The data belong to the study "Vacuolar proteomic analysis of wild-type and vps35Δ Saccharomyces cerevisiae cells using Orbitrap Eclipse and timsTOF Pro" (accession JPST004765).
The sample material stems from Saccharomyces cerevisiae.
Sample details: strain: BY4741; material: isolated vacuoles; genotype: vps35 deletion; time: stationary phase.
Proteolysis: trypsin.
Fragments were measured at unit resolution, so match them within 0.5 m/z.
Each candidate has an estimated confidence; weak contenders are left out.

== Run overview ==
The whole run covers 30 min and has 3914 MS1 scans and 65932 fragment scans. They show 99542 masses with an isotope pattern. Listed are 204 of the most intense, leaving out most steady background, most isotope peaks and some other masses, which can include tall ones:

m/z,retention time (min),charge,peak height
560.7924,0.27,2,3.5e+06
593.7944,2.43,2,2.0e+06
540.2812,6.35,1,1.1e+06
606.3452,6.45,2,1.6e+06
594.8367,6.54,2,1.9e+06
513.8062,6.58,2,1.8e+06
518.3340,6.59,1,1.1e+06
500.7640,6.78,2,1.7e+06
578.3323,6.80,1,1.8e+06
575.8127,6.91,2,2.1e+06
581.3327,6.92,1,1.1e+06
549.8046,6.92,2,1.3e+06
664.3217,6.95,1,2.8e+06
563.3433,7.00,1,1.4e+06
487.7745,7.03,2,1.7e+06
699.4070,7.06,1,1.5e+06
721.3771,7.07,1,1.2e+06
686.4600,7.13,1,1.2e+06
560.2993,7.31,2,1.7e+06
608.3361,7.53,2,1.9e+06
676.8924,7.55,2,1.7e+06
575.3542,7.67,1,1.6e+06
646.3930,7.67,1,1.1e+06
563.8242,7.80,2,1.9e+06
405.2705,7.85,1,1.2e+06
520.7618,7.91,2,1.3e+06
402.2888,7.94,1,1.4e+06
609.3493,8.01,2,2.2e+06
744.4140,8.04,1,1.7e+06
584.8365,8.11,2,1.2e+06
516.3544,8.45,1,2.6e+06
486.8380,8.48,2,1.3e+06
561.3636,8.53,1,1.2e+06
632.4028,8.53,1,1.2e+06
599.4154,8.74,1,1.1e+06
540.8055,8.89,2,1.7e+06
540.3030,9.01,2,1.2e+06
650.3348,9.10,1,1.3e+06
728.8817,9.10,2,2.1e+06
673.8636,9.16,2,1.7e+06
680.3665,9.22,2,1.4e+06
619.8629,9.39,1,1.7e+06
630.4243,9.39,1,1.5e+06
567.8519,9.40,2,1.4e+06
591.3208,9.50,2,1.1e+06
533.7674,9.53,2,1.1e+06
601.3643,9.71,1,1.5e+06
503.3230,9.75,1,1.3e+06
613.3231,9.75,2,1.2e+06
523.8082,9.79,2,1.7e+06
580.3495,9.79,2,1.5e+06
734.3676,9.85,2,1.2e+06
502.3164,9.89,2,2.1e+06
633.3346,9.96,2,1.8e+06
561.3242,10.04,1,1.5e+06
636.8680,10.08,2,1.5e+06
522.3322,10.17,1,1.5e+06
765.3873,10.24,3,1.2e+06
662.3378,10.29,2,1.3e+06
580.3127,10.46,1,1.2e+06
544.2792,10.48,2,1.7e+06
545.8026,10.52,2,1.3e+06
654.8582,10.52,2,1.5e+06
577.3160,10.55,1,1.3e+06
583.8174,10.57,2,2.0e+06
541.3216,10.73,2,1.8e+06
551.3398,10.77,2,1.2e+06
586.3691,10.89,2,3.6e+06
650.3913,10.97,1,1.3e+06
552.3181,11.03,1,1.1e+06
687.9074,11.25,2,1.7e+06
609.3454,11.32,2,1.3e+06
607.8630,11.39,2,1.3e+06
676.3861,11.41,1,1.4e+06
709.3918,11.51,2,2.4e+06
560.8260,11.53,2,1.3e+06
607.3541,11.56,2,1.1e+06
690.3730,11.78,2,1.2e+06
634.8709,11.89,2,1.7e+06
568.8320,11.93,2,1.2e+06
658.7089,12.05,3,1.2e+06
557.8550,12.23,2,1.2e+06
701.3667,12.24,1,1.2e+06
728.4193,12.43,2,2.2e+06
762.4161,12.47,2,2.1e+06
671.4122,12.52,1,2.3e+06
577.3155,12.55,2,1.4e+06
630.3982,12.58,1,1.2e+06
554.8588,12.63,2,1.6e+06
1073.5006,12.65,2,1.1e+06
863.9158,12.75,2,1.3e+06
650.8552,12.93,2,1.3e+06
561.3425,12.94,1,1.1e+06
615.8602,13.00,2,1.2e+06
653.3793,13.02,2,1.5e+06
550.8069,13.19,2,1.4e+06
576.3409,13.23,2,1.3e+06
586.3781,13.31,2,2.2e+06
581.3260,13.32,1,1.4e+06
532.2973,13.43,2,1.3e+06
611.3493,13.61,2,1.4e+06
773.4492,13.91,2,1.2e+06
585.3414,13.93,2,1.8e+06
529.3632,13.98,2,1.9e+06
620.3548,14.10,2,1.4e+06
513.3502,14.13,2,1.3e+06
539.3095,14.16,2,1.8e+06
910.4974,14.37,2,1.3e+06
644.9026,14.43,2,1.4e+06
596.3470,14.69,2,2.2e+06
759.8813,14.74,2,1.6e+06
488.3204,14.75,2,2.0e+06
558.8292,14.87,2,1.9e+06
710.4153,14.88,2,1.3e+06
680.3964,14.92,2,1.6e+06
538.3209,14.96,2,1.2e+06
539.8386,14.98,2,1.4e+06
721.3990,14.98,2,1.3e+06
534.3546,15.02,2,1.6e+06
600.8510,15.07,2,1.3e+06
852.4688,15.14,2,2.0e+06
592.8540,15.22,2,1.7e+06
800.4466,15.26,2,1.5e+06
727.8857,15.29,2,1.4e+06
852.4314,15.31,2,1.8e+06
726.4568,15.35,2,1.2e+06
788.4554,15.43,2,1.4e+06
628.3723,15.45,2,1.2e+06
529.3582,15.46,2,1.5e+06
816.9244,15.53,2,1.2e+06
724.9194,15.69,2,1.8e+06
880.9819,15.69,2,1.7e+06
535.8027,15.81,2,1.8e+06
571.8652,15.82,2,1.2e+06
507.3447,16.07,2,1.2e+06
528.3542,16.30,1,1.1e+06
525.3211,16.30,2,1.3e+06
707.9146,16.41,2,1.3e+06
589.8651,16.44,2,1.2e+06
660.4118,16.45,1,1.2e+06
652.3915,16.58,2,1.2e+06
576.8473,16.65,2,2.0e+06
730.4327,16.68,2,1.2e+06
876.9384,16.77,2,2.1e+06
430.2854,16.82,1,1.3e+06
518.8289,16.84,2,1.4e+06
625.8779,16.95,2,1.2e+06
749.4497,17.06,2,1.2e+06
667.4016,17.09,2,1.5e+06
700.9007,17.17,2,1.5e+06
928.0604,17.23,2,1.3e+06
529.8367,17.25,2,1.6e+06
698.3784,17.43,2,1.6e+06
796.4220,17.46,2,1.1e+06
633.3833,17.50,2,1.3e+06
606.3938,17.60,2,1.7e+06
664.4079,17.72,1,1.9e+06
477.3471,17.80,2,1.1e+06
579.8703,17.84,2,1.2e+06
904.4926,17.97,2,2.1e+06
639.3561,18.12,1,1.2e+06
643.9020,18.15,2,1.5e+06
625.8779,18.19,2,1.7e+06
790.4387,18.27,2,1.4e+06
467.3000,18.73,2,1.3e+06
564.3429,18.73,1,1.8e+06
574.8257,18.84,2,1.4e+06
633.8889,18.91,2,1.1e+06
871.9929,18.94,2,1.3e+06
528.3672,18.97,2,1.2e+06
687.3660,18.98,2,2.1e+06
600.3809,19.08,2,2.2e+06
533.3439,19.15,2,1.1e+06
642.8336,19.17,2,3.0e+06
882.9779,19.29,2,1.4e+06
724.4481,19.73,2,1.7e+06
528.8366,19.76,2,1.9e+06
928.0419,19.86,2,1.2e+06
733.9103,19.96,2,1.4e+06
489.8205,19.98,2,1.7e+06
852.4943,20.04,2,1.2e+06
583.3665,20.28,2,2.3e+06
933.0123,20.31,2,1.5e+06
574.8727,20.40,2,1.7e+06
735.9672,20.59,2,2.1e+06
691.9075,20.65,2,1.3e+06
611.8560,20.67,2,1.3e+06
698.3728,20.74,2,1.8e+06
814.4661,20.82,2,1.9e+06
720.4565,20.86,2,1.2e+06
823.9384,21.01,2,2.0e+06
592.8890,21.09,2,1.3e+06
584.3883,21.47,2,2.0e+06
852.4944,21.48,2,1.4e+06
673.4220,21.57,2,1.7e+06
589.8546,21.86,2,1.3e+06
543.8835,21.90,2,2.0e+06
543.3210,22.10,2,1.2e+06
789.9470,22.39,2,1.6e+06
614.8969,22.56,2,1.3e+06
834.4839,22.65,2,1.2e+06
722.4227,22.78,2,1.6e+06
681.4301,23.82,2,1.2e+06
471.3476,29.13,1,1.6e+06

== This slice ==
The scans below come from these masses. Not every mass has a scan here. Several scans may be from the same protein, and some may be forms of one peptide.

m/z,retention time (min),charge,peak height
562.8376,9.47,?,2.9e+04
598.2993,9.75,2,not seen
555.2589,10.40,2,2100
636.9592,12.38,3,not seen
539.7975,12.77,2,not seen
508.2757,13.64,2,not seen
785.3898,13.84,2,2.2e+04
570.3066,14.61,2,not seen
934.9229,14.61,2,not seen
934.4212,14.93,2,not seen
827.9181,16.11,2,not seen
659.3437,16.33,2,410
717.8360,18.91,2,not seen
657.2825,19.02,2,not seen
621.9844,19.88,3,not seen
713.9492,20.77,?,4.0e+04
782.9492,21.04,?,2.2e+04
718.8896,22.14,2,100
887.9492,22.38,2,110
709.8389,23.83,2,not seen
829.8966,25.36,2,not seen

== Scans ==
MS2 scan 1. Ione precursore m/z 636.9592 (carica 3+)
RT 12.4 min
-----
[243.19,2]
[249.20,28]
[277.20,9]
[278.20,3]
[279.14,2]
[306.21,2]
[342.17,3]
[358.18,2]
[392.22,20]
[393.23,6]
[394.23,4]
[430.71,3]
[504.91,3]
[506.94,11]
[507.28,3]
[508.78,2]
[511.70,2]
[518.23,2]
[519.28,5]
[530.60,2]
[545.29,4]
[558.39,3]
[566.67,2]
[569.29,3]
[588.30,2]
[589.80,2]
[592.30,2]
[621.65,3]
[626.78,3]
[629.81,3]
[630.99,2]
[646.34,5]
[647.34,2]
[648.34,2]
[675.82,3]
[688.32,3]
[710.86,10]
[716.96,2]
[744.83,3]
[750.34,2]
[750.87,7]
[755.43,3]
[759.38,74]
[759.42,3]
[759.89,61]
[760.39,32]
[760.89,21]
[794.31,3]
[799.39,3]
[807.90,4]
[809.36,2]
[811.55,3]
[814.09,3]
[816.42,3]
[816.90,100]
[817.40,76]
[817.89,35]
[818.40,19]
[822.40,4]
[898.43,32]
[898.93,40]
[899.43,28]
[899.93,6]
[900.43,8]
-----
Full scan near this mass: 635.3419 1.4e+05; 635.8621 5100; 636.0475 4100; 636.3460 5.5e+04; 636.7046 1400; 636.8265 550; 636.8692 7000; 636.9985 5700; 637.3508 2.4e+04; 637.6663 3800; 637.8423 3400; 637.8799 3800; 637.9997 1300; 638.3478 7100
Matches:
  IYDPELMRQEDEENK (confidence 0.99)
Protein: Leu/Val/Ile amino-acid permease (BAP2, P38084)
Fragment matches:
ion	m/z
a2	249.20
b2	277.20
b3	392.22
b3 iso1	393.23
y12 3+	506.94
y4	519.28
y9 2+	589.80
y10 2+	646.34
y11 2+	710.86
y12 2+	759.38
y13 2+	816.90
y14 2+	898.43

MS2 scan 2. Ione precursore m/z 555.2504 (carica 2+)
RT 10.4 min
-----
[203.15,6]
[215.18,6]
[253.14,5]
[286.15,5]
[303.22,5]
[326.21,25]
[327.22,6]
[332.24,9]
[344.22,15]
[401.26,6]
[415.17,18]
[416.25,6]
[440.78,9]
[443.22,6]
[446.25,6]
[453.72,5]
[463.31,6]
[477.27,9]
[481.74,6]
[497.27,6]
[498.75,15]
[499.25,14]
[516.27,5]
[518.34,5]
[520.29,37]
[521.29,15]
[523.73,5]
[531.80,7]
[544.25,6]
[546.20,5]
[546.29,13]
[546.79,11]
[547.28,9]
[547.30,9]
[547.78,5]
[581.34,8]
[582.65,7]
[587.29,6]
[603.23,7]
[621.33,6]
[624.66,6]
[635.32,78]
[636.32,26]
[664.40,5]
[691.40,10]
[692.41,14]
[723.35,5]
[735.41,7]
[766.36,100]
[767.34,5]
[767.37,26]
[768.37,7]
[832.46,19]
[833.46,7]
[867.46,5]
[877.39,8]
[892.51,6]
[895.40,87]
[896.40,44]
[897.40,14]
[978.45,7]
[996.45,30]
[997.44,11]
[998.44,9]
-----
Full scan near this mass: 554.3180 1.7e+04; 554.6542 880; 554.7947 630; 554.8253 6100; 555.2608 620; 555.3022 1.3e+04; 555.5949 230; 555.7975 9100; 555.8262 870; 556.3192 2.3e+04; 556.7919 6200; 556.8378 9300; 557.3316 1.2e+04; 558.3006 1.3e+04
Matches:
  LTEMDGMNAK (confidence 0.99)
Protein: Cell division control protein 48 (CDC48, P25694)
Fragment matches:
ion	m/z
b2	215.18
b3-H2O	326.21
y3	332.24
b3	344.22
y4-NH3	446.25
y4	463.31
y9 2+	498.75
y5	520.29
y5 iso1	521.29
precursor-H2O 2+	546.29
y6	635.32
y6 iso1	636.32
y7	766.36
y7 iso1	767.34
y8-H2O	877.39
b8	892.51
y8	895.40
y8 iso1	896.40
y9-H2O	978.45
y9	996.45
y9 iso1	997.44

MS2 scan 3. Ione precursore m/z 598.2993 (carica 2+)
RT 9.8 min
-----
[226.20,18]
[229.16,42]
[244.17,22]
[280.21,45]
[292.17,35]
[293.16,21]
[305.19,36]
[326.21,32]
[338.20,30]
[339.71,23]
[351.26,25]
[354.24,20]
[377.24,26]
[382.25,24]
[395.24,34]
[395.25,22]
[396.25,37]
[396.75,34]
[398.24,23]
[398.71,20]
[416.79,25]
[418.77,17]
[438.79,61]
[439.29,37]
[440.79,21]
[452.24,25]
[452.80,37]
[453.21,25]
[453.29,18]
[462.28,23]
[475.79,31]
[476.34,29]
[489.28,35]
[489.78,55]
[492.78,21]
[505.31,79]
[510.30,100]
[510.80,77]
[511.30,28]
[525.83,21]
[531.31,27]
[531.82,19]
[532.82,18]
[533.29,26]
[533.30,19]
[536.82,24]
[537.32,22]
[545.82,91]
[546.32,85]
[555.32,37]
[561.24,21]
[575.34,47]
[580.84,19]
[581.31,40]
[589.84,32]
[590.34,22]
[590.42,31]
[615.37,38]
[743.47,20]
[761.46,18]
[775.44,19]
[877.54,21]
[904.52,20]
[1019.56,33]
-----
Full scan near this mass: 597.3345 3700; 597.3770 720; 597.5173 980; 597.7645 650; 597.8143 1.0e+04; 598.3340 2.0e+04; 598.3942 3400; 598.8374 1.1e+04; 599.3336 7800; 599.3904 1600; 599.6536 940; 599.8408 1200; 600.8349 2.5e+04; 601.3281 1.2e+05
Matches:
  GEEHKPLLDAS (confidence 0.99)
Protein: Cell division control protein 48 (CDC48, P25694)
Fragment matches:
ion	m/z
y3	292.17
b6 2+	339.71
b7 2+	396.25
y8 2+	440.79
b8 2+	452.80
b4	453.21
y9 2+	505.31
b9 2+	510.30
b10 2+	545.82
b5	581.31
y6	615.37
y7	743.47
b8	904.52
b9	1019.56

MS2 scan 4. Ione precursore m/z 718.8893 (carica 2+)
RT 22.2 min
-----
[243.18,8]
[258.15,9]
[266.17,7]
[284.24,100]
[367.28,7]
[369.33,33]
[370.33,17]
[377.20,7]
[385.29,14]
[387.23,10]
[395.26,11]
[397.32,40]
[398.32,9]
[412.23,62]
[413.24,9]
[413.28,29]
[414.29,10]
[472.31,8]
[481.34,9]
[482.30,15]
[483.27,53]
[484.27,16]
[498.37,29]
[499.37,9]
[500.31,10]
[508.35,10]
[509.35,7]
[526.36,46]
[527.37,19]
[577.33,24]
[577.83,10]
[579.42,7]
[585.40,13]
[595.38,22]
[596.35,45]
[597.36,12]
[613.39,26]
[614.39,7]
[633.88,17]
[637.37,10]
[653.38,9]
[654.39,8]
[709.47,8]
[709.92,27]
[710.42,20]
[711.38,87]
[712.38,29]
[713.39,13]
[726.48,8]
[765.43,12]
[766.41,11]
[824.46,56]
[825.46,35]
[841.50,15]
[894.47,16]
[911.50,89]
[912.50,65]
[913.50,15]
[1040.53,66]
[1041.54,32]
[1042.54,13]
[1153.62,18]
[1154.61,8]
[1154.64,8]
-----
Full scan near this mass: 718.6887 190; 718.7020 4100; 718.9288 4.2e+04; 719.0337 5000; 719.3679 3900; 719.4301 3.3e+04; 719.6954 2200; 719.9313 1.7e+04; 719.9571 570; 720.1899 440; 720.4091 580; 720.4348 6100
Matches:
  QFHKNEQIKHK (confidence 0.99)
Protein: Inositol hexakisphosphate kinase 1 (KCS1, Q12494)
Fragment matches:
ion	m/z
b2-H2O	258.15
y2-H2O	266.17
y2	284.24
a3	385.29
b3-H2O or y3-NH3	395.26
y3	412.23
b3	413.28
b3 iso1	414.29
y4-NH3	508.35
b9 2+	577.33
b5-H2O	637.37
y5	653.38
precursor-H2O 2+	709.92
b7-H2O	894.47
b9	1153.62
b9 iso1	1154.61

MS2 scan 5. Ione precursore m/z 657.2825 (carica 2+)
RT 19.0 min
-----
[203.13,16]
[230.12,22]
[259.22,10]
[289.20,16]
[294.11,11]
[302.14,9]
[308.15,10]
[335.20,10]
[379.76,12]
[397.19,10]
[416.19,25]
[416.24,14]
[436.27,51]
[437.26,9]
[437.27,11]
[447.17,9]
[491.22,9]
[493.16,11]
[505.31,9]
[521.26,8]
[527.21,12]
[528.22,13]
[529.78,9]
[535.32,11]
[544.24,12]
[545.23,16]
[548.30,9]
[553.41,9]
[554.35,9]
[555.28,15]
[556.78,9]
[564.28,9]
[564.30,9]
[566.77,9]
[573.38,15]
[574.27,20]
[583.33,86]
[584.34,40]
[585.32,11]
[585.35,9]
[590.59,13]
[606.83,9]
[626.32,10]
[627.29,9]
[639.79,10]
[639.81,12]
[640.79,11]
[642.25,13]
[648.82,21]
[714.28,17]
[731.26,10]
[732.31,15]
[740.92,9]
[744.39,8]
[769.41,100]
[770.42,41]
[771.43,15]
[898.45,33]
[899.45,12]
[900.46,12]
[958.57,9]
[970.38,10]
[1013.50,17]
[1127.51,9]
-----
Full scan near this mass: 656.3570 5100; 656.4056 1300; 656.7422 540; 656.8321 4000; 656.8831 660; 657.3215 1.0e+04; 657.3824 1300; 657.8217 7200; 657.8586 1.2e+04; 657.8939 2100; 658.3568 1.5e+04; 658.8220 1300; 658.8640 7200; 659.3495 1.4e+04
Matches:
  DANN(+0.98)EWFFNR (confidence 0.60)
  DAN(+0.98)NEWFFNR (confidence 0.35)
Protein: Dolichyl-phosphate-mannose--protein mannosyltransferase 2 (PMT2, P31382)
Fragment matches under the best match:
ion	m/z
y2	289.20
b4	416.19
y3	436.27
y3 iso1	437.26
b5-H2O	527.21
b5-NH3	528.22
b5	545.23
y8 2+	564.30
y4	583.33
y4 iso1	584.34
b6-NH3	714.28
b6	731.26
y5	769.41
y5 iso1	770.42
y6	898.45
y6 iso1	899.45
y7	1013.50
y8	1127.51

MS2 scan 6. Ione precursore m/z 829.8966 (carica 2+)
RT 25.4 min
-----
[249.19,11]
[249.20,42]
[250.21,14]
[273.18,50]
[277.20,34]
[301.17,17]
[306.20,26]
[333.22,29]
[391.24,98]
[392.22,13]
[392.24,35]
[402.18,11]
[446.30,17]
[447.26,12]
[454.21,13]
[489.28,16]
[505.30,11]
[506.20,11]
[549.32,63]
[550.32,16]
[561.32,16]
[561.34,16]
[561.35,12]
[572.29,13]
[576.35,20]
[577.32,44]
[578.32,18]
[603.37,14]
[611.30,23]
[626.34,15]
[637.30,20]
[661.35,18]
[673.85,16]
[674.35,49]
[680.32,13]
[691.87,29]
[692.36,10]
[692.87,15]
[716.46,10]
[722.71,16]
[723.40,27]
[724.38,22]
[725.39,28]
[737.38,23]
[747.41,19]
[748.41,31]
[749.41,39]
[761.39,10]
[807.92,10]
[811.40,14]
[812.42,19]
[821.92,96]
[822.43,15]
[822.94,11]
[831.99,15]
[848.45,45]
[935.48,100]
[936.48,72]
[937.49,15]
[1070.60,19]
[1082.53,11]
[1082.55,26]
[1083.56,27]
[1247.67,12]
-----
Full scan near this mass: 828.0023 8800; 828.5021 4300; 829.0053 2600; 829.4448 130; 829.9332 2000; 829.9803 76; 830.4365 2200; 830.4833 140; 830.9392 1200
Matches:
  YLNWFSTWDIADK (confidence 0.99)
Protein: Dolichyl-phosphate-mannose--protein mannosyltransferase 2 (PMT2, P31382)
Fragment matches:
ion	m/z
a2	249.20
b2	277.20
y3	333.22
b3	391.24
b3 iso1	392.22
y4	446.30
a4	549.32
y5	561.32
b4	577.32
b4 iso1	578.32
y11 2+	691.87
b5	724.38
y6	747.41
y12 2+	748.41
b6	811.40
y7	848.45
y8	935.48
y8 iso1	936.48
y9	1082.55

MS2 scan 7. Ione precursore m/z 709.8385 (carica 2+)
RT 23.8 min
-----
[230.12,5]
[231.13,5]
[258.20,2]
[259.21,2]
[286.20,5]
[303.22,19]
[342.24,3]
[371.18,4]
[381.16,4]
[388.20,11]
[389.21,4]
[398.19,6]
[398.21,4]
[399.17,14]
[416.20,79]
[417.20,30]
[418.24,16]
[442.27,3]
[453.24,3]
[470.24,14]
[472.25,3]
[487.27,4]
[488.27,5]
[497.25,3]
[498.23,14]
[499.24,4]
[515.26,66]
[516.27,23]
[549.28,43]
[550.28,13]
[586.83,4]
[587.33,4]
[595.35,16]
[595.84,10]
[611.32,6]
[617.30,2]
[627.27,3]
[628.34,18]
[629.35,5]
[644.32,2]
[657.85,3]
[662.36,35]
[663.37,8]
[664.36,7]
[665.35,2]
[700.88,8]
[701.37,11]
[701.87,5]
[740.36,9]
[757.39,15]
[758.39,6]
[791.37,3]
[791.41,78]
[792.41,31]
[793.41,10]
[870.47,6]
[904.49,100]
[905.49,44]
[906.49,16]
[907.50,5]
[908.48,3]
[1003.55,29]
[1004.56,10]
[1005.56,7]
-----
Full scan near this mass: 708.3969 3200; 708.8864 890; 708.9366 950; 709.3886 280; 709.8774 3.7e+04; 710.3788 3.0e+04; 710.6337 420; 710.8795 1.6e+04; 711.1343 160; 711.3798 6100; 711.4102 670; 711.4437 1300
Matches:
  DNWVIEIMDQR (confidence 0.99)
Protein: Dolichyl-phosphate-mannose--protein mannosyltransferase 2 (PMT2, P31382)
Fragment matches:
ion	m/z
b2	230.12
y2-NH3	286.20
y2	303.22
a3	388.20
b3-H2O	398.19
b3-NH3	399.17
b3	416.20
b3 iso1	417.20
y3	418.24
a4	487.27
b4-H2O	497.25
b4-NH3	498.23
b4-NH3 iso1	499.24
b4	515.26
b4 iso1	516.27
y4	549.28
y4 iso1	550.28
y9 2+	595.35
b5-NH3	611.32
b5	628.34
b5 iso1	629.35
y5-H2O	644.32
y5	662.36
y5 iso1	663.37
precursor-H2O 2+	700.88
b6-NH3	740.36
b6	757.39
b6 iso1	758.39
y6	791.41
y6 iso1	792.41
b7	870.47
y7	904.49
y7 iso1	905.49
y8	1003.55
y8 iso1	1004.56

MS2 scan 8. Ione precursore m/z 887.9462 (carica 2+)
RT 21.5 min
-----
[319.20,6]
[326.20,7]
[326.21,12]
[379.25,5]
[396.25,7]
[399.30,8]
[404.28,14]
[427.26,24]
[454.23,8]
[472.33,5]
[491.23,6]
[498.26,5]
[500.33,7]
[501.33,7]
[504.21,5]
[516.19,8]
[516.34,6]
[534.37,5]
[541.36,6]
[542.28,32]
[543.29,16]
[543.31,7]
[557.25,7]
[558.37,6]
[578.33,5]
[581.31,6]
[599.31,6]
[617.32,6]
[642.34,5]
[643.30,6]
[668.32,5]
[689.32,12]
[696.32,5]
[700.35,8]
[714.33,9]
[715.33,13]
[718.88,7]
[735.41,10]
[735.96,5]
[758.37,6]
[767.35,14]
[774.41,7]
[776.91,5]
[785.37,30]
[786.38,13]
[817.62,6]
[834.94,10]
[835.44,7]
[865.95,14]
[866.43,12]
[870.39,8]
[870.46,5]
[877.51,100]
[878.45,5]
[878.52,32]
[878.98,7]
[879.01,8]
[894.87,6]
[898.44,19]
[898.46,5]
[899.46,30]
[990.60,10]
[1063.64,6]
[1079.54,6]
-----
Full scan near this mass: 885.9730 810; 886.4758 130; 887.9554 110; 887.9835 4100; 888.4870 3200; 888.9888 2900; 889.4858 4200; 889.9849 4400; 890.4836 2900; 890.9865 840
Matches:
  PLDTDGDALPTYLLDR (confidence 0.99)
Protein: Ribosome biogenesis protein NSA2 (NSA2, P40078)
Fragment matches:
ion	m/z
b3	326.21
a4	399.30
b4	427.26
y4	516.34
b5	542.28
b6-H2O	581.31
b6	599.31
y11 2+	617.32
b7-H2O	696.32
b7	714.33
b8-H2O	767.35
b8	785.37
b8 iso1	786.38
a9	870.46
y7	877.51
y7 iso1	878.45
precursor-H2O 2+	879.01
b9	898.44
y8	990.60

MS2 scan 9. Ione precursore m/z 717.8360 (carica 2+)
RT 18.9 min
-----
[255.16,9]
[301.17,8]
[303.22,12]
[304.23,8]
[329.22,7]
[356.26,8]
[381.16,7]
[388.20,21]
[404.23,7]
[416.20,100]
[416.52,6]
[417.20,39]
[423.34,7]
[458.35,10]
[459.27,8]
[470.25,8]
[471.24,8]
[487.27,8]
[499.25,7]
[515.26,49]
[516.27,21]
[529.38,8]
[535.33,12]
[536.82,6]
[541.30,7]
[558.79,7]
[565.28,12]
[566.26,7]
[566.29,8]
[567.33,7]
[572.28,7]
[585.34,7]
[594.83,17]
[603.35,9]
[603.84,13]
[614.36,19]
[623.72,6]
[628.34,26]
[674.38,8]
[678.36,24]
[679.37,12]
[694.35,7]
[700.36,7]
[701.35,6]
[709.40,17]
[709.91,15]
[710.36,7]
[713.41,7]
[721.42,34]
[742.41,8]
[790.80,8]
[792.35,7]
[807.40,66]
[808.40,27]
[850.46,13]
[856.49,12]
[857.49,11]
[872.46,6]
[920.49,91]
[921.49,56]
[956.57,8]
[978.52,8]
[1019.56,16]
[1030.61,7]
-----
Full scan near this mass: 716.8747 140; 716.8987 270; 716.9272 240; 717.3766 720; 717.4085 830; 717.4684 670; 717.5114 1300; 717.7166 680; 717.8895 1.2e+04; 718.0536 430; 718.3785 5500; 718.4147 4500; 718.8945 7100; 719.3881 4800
Compared with scan 7, this peptide measures about 16.00 Da heavier. Recurring here: that scan's b3, b4, b5 and y2. Moved by the same mass: scan 7's y4 to 565.28, y5 to 678.36, y6 to 807.40, y7 to 920.49, y8 to 1019.56.
Matches:
  DNWVIEIM(+15.99)DQR (confidence 0.99)
Protein: Dolichyl-phosphate-mannose--protein mannosyltransferase 2 (PMT2, P31382)
Fragment matches:
ion	m/z
y2	303.22
a3	388.20
y6 2+	404.23
b3	416.20
a4	487.27
b4	515.26
b4 iso1	516.27
y4	565.28
y9 2+	603.35
b5	628.34
y5	678.36
y5 iso1	679.37
y6	807.40
y6 iso1	808.40
y7	920.49
y7 iso1	921.49
y8	1019.56

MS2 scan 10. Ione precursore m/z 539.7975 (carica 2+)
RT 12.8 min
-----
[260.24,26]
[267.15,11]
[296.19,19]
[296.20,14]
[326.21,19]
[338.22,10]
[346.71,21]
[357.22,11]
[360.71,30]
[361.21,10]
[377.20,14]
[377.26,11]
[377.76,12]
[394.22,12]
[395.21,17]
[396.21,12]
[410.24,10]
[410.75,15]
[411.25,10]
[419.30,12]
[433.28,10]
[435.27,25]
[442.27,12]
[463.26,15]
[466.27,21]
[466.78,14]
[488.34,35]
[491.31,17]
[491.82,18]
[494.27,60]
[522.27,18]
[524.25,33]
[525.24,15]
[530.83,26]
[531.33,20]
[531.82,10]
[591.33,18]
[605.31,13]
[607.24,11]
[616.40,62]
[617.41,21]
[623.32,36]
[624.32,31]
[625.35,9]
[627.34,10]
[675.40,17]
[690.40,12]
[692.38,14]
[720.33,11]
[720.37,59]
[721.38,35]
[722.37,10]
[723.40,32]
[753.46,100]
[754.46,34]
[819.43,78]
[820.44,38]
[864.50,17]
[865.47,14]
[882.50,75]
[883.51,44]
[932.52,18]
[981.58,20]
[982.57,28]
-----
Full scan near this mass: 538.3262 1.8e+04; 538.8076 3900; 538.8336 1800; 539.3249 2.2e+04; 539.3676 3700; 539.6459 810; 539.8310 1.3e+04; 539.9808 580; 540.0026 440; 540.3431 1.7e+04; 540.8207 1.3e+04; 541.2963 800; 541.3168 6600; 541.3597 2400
Matches:
  PVEHQEVLK (confidence 0.99)
Protein: Rho-type GTPase-activating protein 2 (RGA2, Q06407)
Fragment matches:
ion	m/z
y2	260.24
b3	326.21
y6 2+	377.20
b4	463.26
y4	488.34
y8 2+	491.31
precursor-H2O 2+	530.83
b5	591.33
y5	616.40
y5 iso1	617.41
b6	720.37
b6 iso1	721.38
y6	753.46
y6 iso1	754.46
b7	819.43
b7 iso1	820.44
y7-H2O	864.50
y7	882.50
y7 iso1	883.51
b8	932.52
y8	981.58

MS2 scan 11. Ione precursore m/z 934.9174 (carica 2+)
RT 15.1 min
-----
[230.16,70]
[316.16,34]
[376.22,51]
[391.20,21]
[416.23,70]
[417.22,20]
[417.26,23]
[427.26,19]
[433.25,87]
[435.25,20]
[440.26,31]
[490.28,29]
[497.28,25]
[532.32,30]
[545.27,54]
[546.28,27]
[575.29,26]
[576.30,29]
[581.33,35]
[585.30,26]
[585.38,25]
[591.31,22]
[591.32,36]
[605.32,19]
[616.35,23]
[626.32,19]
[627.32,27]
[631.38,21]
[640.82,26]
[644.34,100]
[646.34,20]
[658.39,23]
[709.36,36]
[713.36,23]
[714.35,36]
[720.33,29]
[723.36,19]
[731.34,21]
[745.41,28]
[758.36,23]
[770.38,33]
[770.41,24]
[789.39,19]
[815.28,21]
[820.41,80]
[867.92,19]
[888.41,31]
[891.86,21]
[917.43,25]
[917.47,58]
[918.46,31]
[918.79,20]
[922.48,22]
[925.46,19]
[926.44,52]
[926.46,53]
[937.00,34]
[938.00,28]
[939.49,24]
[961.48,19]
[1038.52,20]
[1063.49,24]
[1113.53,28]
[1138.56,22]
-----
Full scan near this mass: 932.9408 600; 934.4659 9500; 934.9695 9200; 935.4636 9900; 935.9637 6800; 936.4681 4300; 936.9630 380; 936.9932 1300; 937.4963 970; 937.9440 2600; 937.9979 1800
Matches:
  TQWEVSGYGDN(+0.98)VVGDNK (confidence 0.60)
Protein: Dolichyl-phosphate-mannose--protein mannosyltransferase 2 (PMT2, P31382), if the peptide is right
Fragment matches:
ion	m/z
b2	230.16
y3	376.22
b3	416.23
b3 iso1	417.22
y4	433.25
y5	532.32
b4	545.27
a5	616.35
b5-H2O	626.32
b5-NH3	627.32
y6	631.38
b5	644.34
b6-H2O	713.36
b6-NH3	714.35
b6	731.34
b7-H2O	770.38
y15 2+	820.41
y9	918.46
y10-H2O	1063.49
y11	1138.56

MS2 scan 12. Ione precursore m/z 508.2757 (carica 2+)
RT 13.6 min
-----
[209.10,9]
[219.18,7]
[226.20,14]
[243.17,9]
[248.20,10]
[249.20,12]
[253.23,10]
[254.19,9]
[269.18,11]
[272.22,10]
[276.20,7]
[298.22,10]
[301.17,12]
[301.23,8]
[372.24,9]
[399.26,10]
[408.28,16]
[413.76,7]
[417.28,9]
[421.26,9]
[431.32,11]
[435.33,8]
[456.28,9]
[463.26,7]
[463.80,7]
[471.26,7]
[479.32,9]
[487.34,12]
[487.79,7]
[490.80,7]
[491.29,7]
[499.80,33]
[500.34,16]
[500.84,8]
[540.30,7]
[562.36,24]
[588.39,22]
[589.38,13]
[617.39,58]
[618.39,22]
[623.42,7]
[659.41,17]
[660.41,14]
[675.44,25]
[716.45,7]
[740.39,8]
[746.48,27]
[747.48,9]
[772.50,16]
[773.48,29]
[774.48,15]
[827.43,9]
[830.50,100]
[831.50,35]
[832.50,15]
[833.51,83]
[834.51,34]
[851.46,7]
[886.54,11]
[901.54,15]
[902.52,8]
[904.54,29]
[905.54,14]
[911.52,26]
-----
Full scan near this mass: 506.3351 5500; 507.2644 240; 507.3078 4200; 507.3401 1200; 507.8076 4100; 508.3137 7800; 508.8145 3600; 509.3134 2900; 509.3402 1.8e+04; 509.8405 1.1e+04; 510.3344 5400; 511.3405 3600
Matches: unidentified

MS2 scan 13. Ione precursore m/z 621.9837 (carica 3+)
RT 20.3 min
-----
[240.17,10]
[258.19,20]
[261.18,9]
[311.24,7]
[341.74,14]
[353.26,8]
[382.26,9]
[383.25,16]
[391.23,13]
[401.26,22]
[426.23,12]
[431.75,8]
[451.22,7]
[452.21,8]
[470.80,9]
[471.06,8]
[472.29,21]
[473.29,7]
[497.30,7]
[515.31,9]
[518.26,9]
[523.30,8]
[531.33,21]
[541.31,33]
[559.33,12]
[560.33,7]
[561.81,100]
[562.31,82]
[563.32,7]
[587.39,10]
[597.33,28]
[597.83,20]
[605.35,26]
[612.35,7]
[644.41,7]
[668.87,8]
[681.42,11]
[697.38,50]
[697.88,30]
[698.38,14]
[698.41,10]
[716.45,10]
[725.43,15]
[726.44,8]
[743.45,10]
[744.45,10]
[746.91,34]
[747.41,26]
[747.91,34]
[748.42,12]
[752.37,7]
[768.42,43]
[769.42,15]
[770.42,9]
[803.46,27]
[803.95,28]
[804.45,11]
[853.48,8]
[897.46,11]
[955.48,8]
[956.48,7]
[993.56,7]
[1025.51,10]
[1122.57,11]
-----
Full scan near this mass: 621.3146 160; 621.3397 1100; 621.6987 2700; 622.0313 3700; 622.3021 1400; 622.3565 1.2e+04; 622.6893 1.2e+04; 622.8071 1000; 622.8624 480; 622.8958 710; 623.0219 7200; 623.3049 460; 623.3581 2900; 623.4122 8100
Matches: none found

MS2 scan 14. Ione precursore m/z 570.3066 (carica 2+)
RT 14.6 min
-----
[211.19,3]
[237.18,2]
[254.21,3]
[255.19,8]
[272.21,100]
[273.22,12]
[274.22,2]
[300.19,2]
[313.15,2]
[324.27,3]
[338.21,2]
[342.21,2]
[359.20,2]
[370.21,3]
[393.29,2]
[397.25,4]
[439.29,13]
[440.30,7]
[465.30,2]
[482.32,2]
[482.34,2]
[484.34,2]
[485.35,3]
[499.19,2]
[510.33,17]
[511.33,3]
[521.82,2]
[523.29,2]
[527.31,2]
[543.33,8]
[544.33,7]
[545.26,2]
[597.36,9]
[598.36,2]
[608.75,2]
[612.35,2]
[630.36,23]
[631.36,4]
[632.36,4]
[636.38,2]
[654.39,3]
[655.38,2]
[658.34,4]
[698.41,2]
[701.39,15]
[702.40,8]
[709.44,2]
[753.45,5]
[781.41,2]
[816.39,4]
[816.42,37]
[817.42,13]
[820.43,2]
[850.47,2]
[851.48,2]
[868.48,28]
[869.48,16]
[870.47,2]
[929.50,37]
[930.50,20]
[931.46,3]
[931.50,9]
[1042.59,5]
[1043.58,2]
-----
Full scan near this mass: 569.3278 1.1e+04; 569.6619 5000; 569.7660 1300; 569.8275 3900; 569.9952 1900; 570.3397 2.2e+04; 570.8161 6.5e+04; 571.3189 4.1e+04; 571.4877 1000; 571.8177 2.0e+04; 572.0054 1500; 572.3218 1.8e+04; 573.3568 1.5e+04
Matches:
  PLLDASGVDPR (confidence 0.99)
Protein: Cell division control protein 48 (CDC48, P25694)
Fragment matches:
ion	m/z
b2	211.19
y2-H2O	254.21
y2-NH3	255.19
y2	272.21
b3	324.27
y3-NH3	370.21
b4	439.29
a5	482.34
b5	510.33
b5 iso1	511.33
y10 2+	521.82
y5	543.33
b6	597.36
b6 iso1	598.36
y6-H2O	612.35
y6	630.36
y6 iso1	631.36
b7-H2O	636.38
b7	654.39
y7	701.39
y7 iso1	702.40
b8	753.45
y8	816.42
y8 iso1	817.42
b9-H2O	850.47
b9	868.48
b9 iso1	869.48
y9	929.50
y9 iso1	930.50
y10	1042.59
y10 iso1	1043.58

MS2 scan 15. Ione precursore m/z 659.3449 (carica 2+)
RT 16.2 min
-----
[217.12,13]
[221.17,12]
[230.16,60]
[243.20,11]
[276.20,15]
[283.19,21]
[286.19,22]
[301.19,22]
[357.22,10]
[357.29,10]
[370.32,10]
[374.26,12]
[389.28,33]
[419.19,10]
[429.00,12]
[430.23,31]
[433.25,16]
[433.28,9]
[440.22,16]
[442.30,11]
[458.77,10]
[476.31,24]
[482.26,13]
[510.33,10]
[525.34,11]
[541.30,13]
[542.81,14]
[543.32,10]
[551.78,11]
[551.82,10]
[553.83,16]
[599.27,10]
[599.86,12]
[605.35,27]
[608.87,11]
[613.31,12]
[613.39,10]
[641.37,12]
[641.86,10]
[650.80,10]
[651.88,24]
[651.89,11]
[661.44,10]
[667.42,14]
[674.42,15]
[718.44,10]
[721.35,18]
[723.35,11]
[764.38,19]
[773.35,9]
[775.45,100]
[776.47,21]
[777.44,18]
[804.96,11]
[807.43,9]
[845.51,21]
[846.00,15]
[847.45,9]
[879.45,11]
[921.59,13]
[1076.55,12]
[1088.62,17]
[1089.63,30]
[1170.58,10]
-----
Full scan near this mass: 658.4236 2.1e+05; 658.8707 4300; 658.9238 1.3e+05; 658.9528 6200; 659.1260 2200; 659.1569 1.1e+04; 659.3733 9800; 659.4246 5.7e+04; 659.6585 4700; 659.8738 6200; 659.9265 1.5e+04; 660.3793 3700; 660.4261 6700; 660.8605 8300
Matches:
  TQAELGLESLEK (confidence 0.99)
Protein: Non-structural maintenance of chromosome element 3 (NSE3, Q05541)
Fragment matches:
ion	m/z
b2	230.16
y2	276.20
b3-H2O	283.19
b3	301.19
y3	389.28
b4	430.23
y4	476.31
b5-H2O	525.34
b5	543.32
y5	605.35
y11 2+	608.87
y6	718.44
y7	775.45
y7 iso1	776.47
y10	1088.62

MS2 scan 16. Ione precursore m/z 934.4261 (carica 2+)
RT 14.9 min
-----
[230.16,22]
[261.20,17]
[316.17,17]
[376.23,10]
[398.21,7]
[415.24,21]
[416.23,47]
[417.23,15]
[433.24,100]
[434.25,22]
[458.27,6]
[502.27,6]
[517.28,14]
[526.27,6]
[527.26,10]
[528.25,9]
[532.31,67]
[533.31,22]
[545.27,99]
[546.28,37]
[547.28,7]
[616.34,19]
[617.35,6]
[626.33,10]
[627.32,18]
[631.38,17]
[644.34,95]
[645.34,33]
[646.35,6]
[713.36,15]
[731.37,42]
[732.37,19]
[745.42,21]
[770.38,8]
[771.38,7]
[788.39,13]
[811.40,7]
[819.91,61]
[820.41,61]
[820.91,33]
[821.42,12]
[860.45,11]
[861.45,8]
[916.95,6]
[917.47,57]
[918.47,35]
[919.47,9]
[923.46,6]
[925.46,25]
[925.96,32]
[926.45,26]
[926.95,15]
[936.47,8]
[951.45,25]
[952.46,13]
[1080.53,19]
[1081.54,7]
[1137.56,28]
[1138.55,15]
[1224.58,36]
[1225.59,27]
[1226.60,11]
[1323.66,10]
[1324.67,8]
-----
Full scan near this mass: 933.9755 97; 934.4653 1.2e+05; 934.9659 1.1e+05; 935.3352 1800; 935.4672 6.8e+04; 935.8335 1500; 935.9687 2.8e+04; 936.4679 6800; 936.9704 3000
Matches:
  TQWEVSGYGDNVVGDNK (confidence 0.99)
Protein: Dolichyl-phosphate-mannose--protein mannosyltransferase 2 (PMT2, P31382)
Fragment matches:
ion	m/z
b2	230.16
y2	261.20
y3	376.23
b3-H2O	398.21
y4-H2O	415.24
b3	416.23
b3 iso1	417.23
y4	433.24
y4 iso1	434.25
a4	517.28
b4-H2O	527.26
y5	532.31
y5 iso1	533.31
b4	545.27
b4 iso1	546.28
a5	616.34
b5-H2O	626.33
b5-NH3	627.32
y6	631.38
b5	644.34
b5 iso1	645.34
b6-H2O	713.36
b6	731.37
b6 iso1	732.37
y7	745.42
b7-H2O	770.38
b7	788.39
y15 2+	819.91
y8	860.45
y9	917.47
y9 iso1	918.47
a8	923.46
precursor-H2O 2+	925.46
b8	951.45
b8 iso1	952.46
y10	1080.53
y10 iso1	1081.54
y11	1137.56
y11 iso1	1138.55
y12	1224.58
y12 iso1	1225.59
y13	1323.66
y13 iso1	1324.67

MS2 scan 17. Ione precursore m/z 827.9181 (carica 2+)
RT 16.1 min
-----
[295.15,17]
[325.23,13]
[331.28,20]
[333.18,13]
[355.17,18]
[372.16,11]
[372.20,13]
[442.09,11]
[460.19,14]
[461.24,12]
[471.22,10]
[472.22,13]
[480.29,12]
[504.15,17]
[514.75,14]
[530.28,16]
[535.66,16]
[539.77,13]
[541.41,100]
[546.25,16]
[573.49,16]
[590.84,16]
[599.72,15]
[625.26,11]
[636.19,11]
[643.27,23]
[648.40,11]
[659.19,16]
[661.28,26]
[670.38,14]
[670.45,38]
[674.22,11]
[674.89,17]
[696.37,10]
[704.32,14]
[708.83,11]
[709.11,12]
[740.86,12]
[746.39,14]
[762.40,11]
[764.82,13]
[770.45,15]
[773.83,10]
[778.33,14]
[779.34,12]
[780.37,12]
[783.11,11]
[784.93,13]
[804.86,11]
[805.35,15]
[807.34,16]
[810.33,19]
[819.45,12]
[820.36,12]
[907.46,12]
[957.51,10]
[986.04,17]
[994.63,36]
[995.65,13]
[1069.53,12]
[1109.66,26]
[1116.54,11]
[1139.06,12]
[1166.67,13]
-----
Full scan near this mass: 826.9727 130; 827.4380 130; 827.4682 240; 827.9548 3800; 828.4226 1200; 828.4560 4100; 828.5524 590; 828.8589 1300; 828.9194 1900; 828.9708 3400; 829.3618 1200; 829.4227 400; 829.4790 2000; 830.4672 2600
Matches:
  SSDAQGDPNLEPLIAK (confidence 0.99)
Protein: Mediator of RNA polymerase II transcription subunit 5 (NUT1, P53114)
Fragment matches:
ion	m/z
y3	331.28
a4	333.18
b5-H2O	471.22
b5-NH3	472.22
y5	541.41
b6	546.25
b7-H2O	643.27
b7	661.28
y6	670.45
y9	994.63
y9 iso1	995.65
y10	1109.66
y11	1166.67

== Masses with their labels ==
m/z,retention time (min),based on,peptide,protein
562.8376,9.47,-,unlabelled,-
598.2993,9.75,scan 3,GEEHKPLLDAS,CDC48
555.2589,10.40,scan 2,LTEMDGMNAK,CDC48
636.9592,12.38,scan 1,IYDPELMRQEDEENK,BAP2
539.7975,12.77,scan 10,PVEHQEVLK,RGA2
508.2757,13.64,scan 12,unlabelled,-
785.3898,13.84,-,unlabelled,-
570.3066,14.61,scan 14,PLLDASGVDPR,CDC48
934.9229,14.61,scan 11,TQWEVSGYGDN(+0.98)VVGDNK (uncertain),"PMT2, if the peptide is right"
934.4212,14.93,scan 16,TQWEVSGYGDNVVGDNK,PMT2
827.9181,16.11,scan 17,SSDAQGDPNLEPLIAK,NUT1
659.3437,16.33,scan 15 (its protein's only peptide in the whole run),TQAELGLESLEK,NSE3 (rests on one peptide)
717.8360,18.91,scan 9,DNWVIEIM(+15.99)DQR,PMT2
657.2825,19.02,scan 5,DANN(+0.98)EWFFNR (site uncertain),PMT2
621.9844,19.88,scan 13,unlabelled,-
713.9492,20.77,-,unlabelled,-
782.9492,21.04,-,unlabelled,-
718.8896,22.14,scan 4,QFHKNEQIKHK,KCS1
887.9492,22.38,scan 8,PLDTDGDALPTYLLDR,NSA2
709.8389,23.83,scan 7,DNWVIEIMDQR,PMT2
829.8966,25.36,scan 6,YLNWFSTWDIADK,PMT2

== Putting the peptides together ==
- Scans 2, 3 and 14: 3 peptides of Cell division control protein 48 (CDC48, P25694). These scans cover residues 2-17 and 615-624 of its 835 residues.
- Scans 5, 6, 7, 9 and 16: 4 peptides of Dolichyl-phosphate-mannose--protein mannosyltransferase 2 (PMT2, P31382). These scans cover residues 384-393, 439-466 and 744-756 of its 759 residues. Scan 11 may belong here too.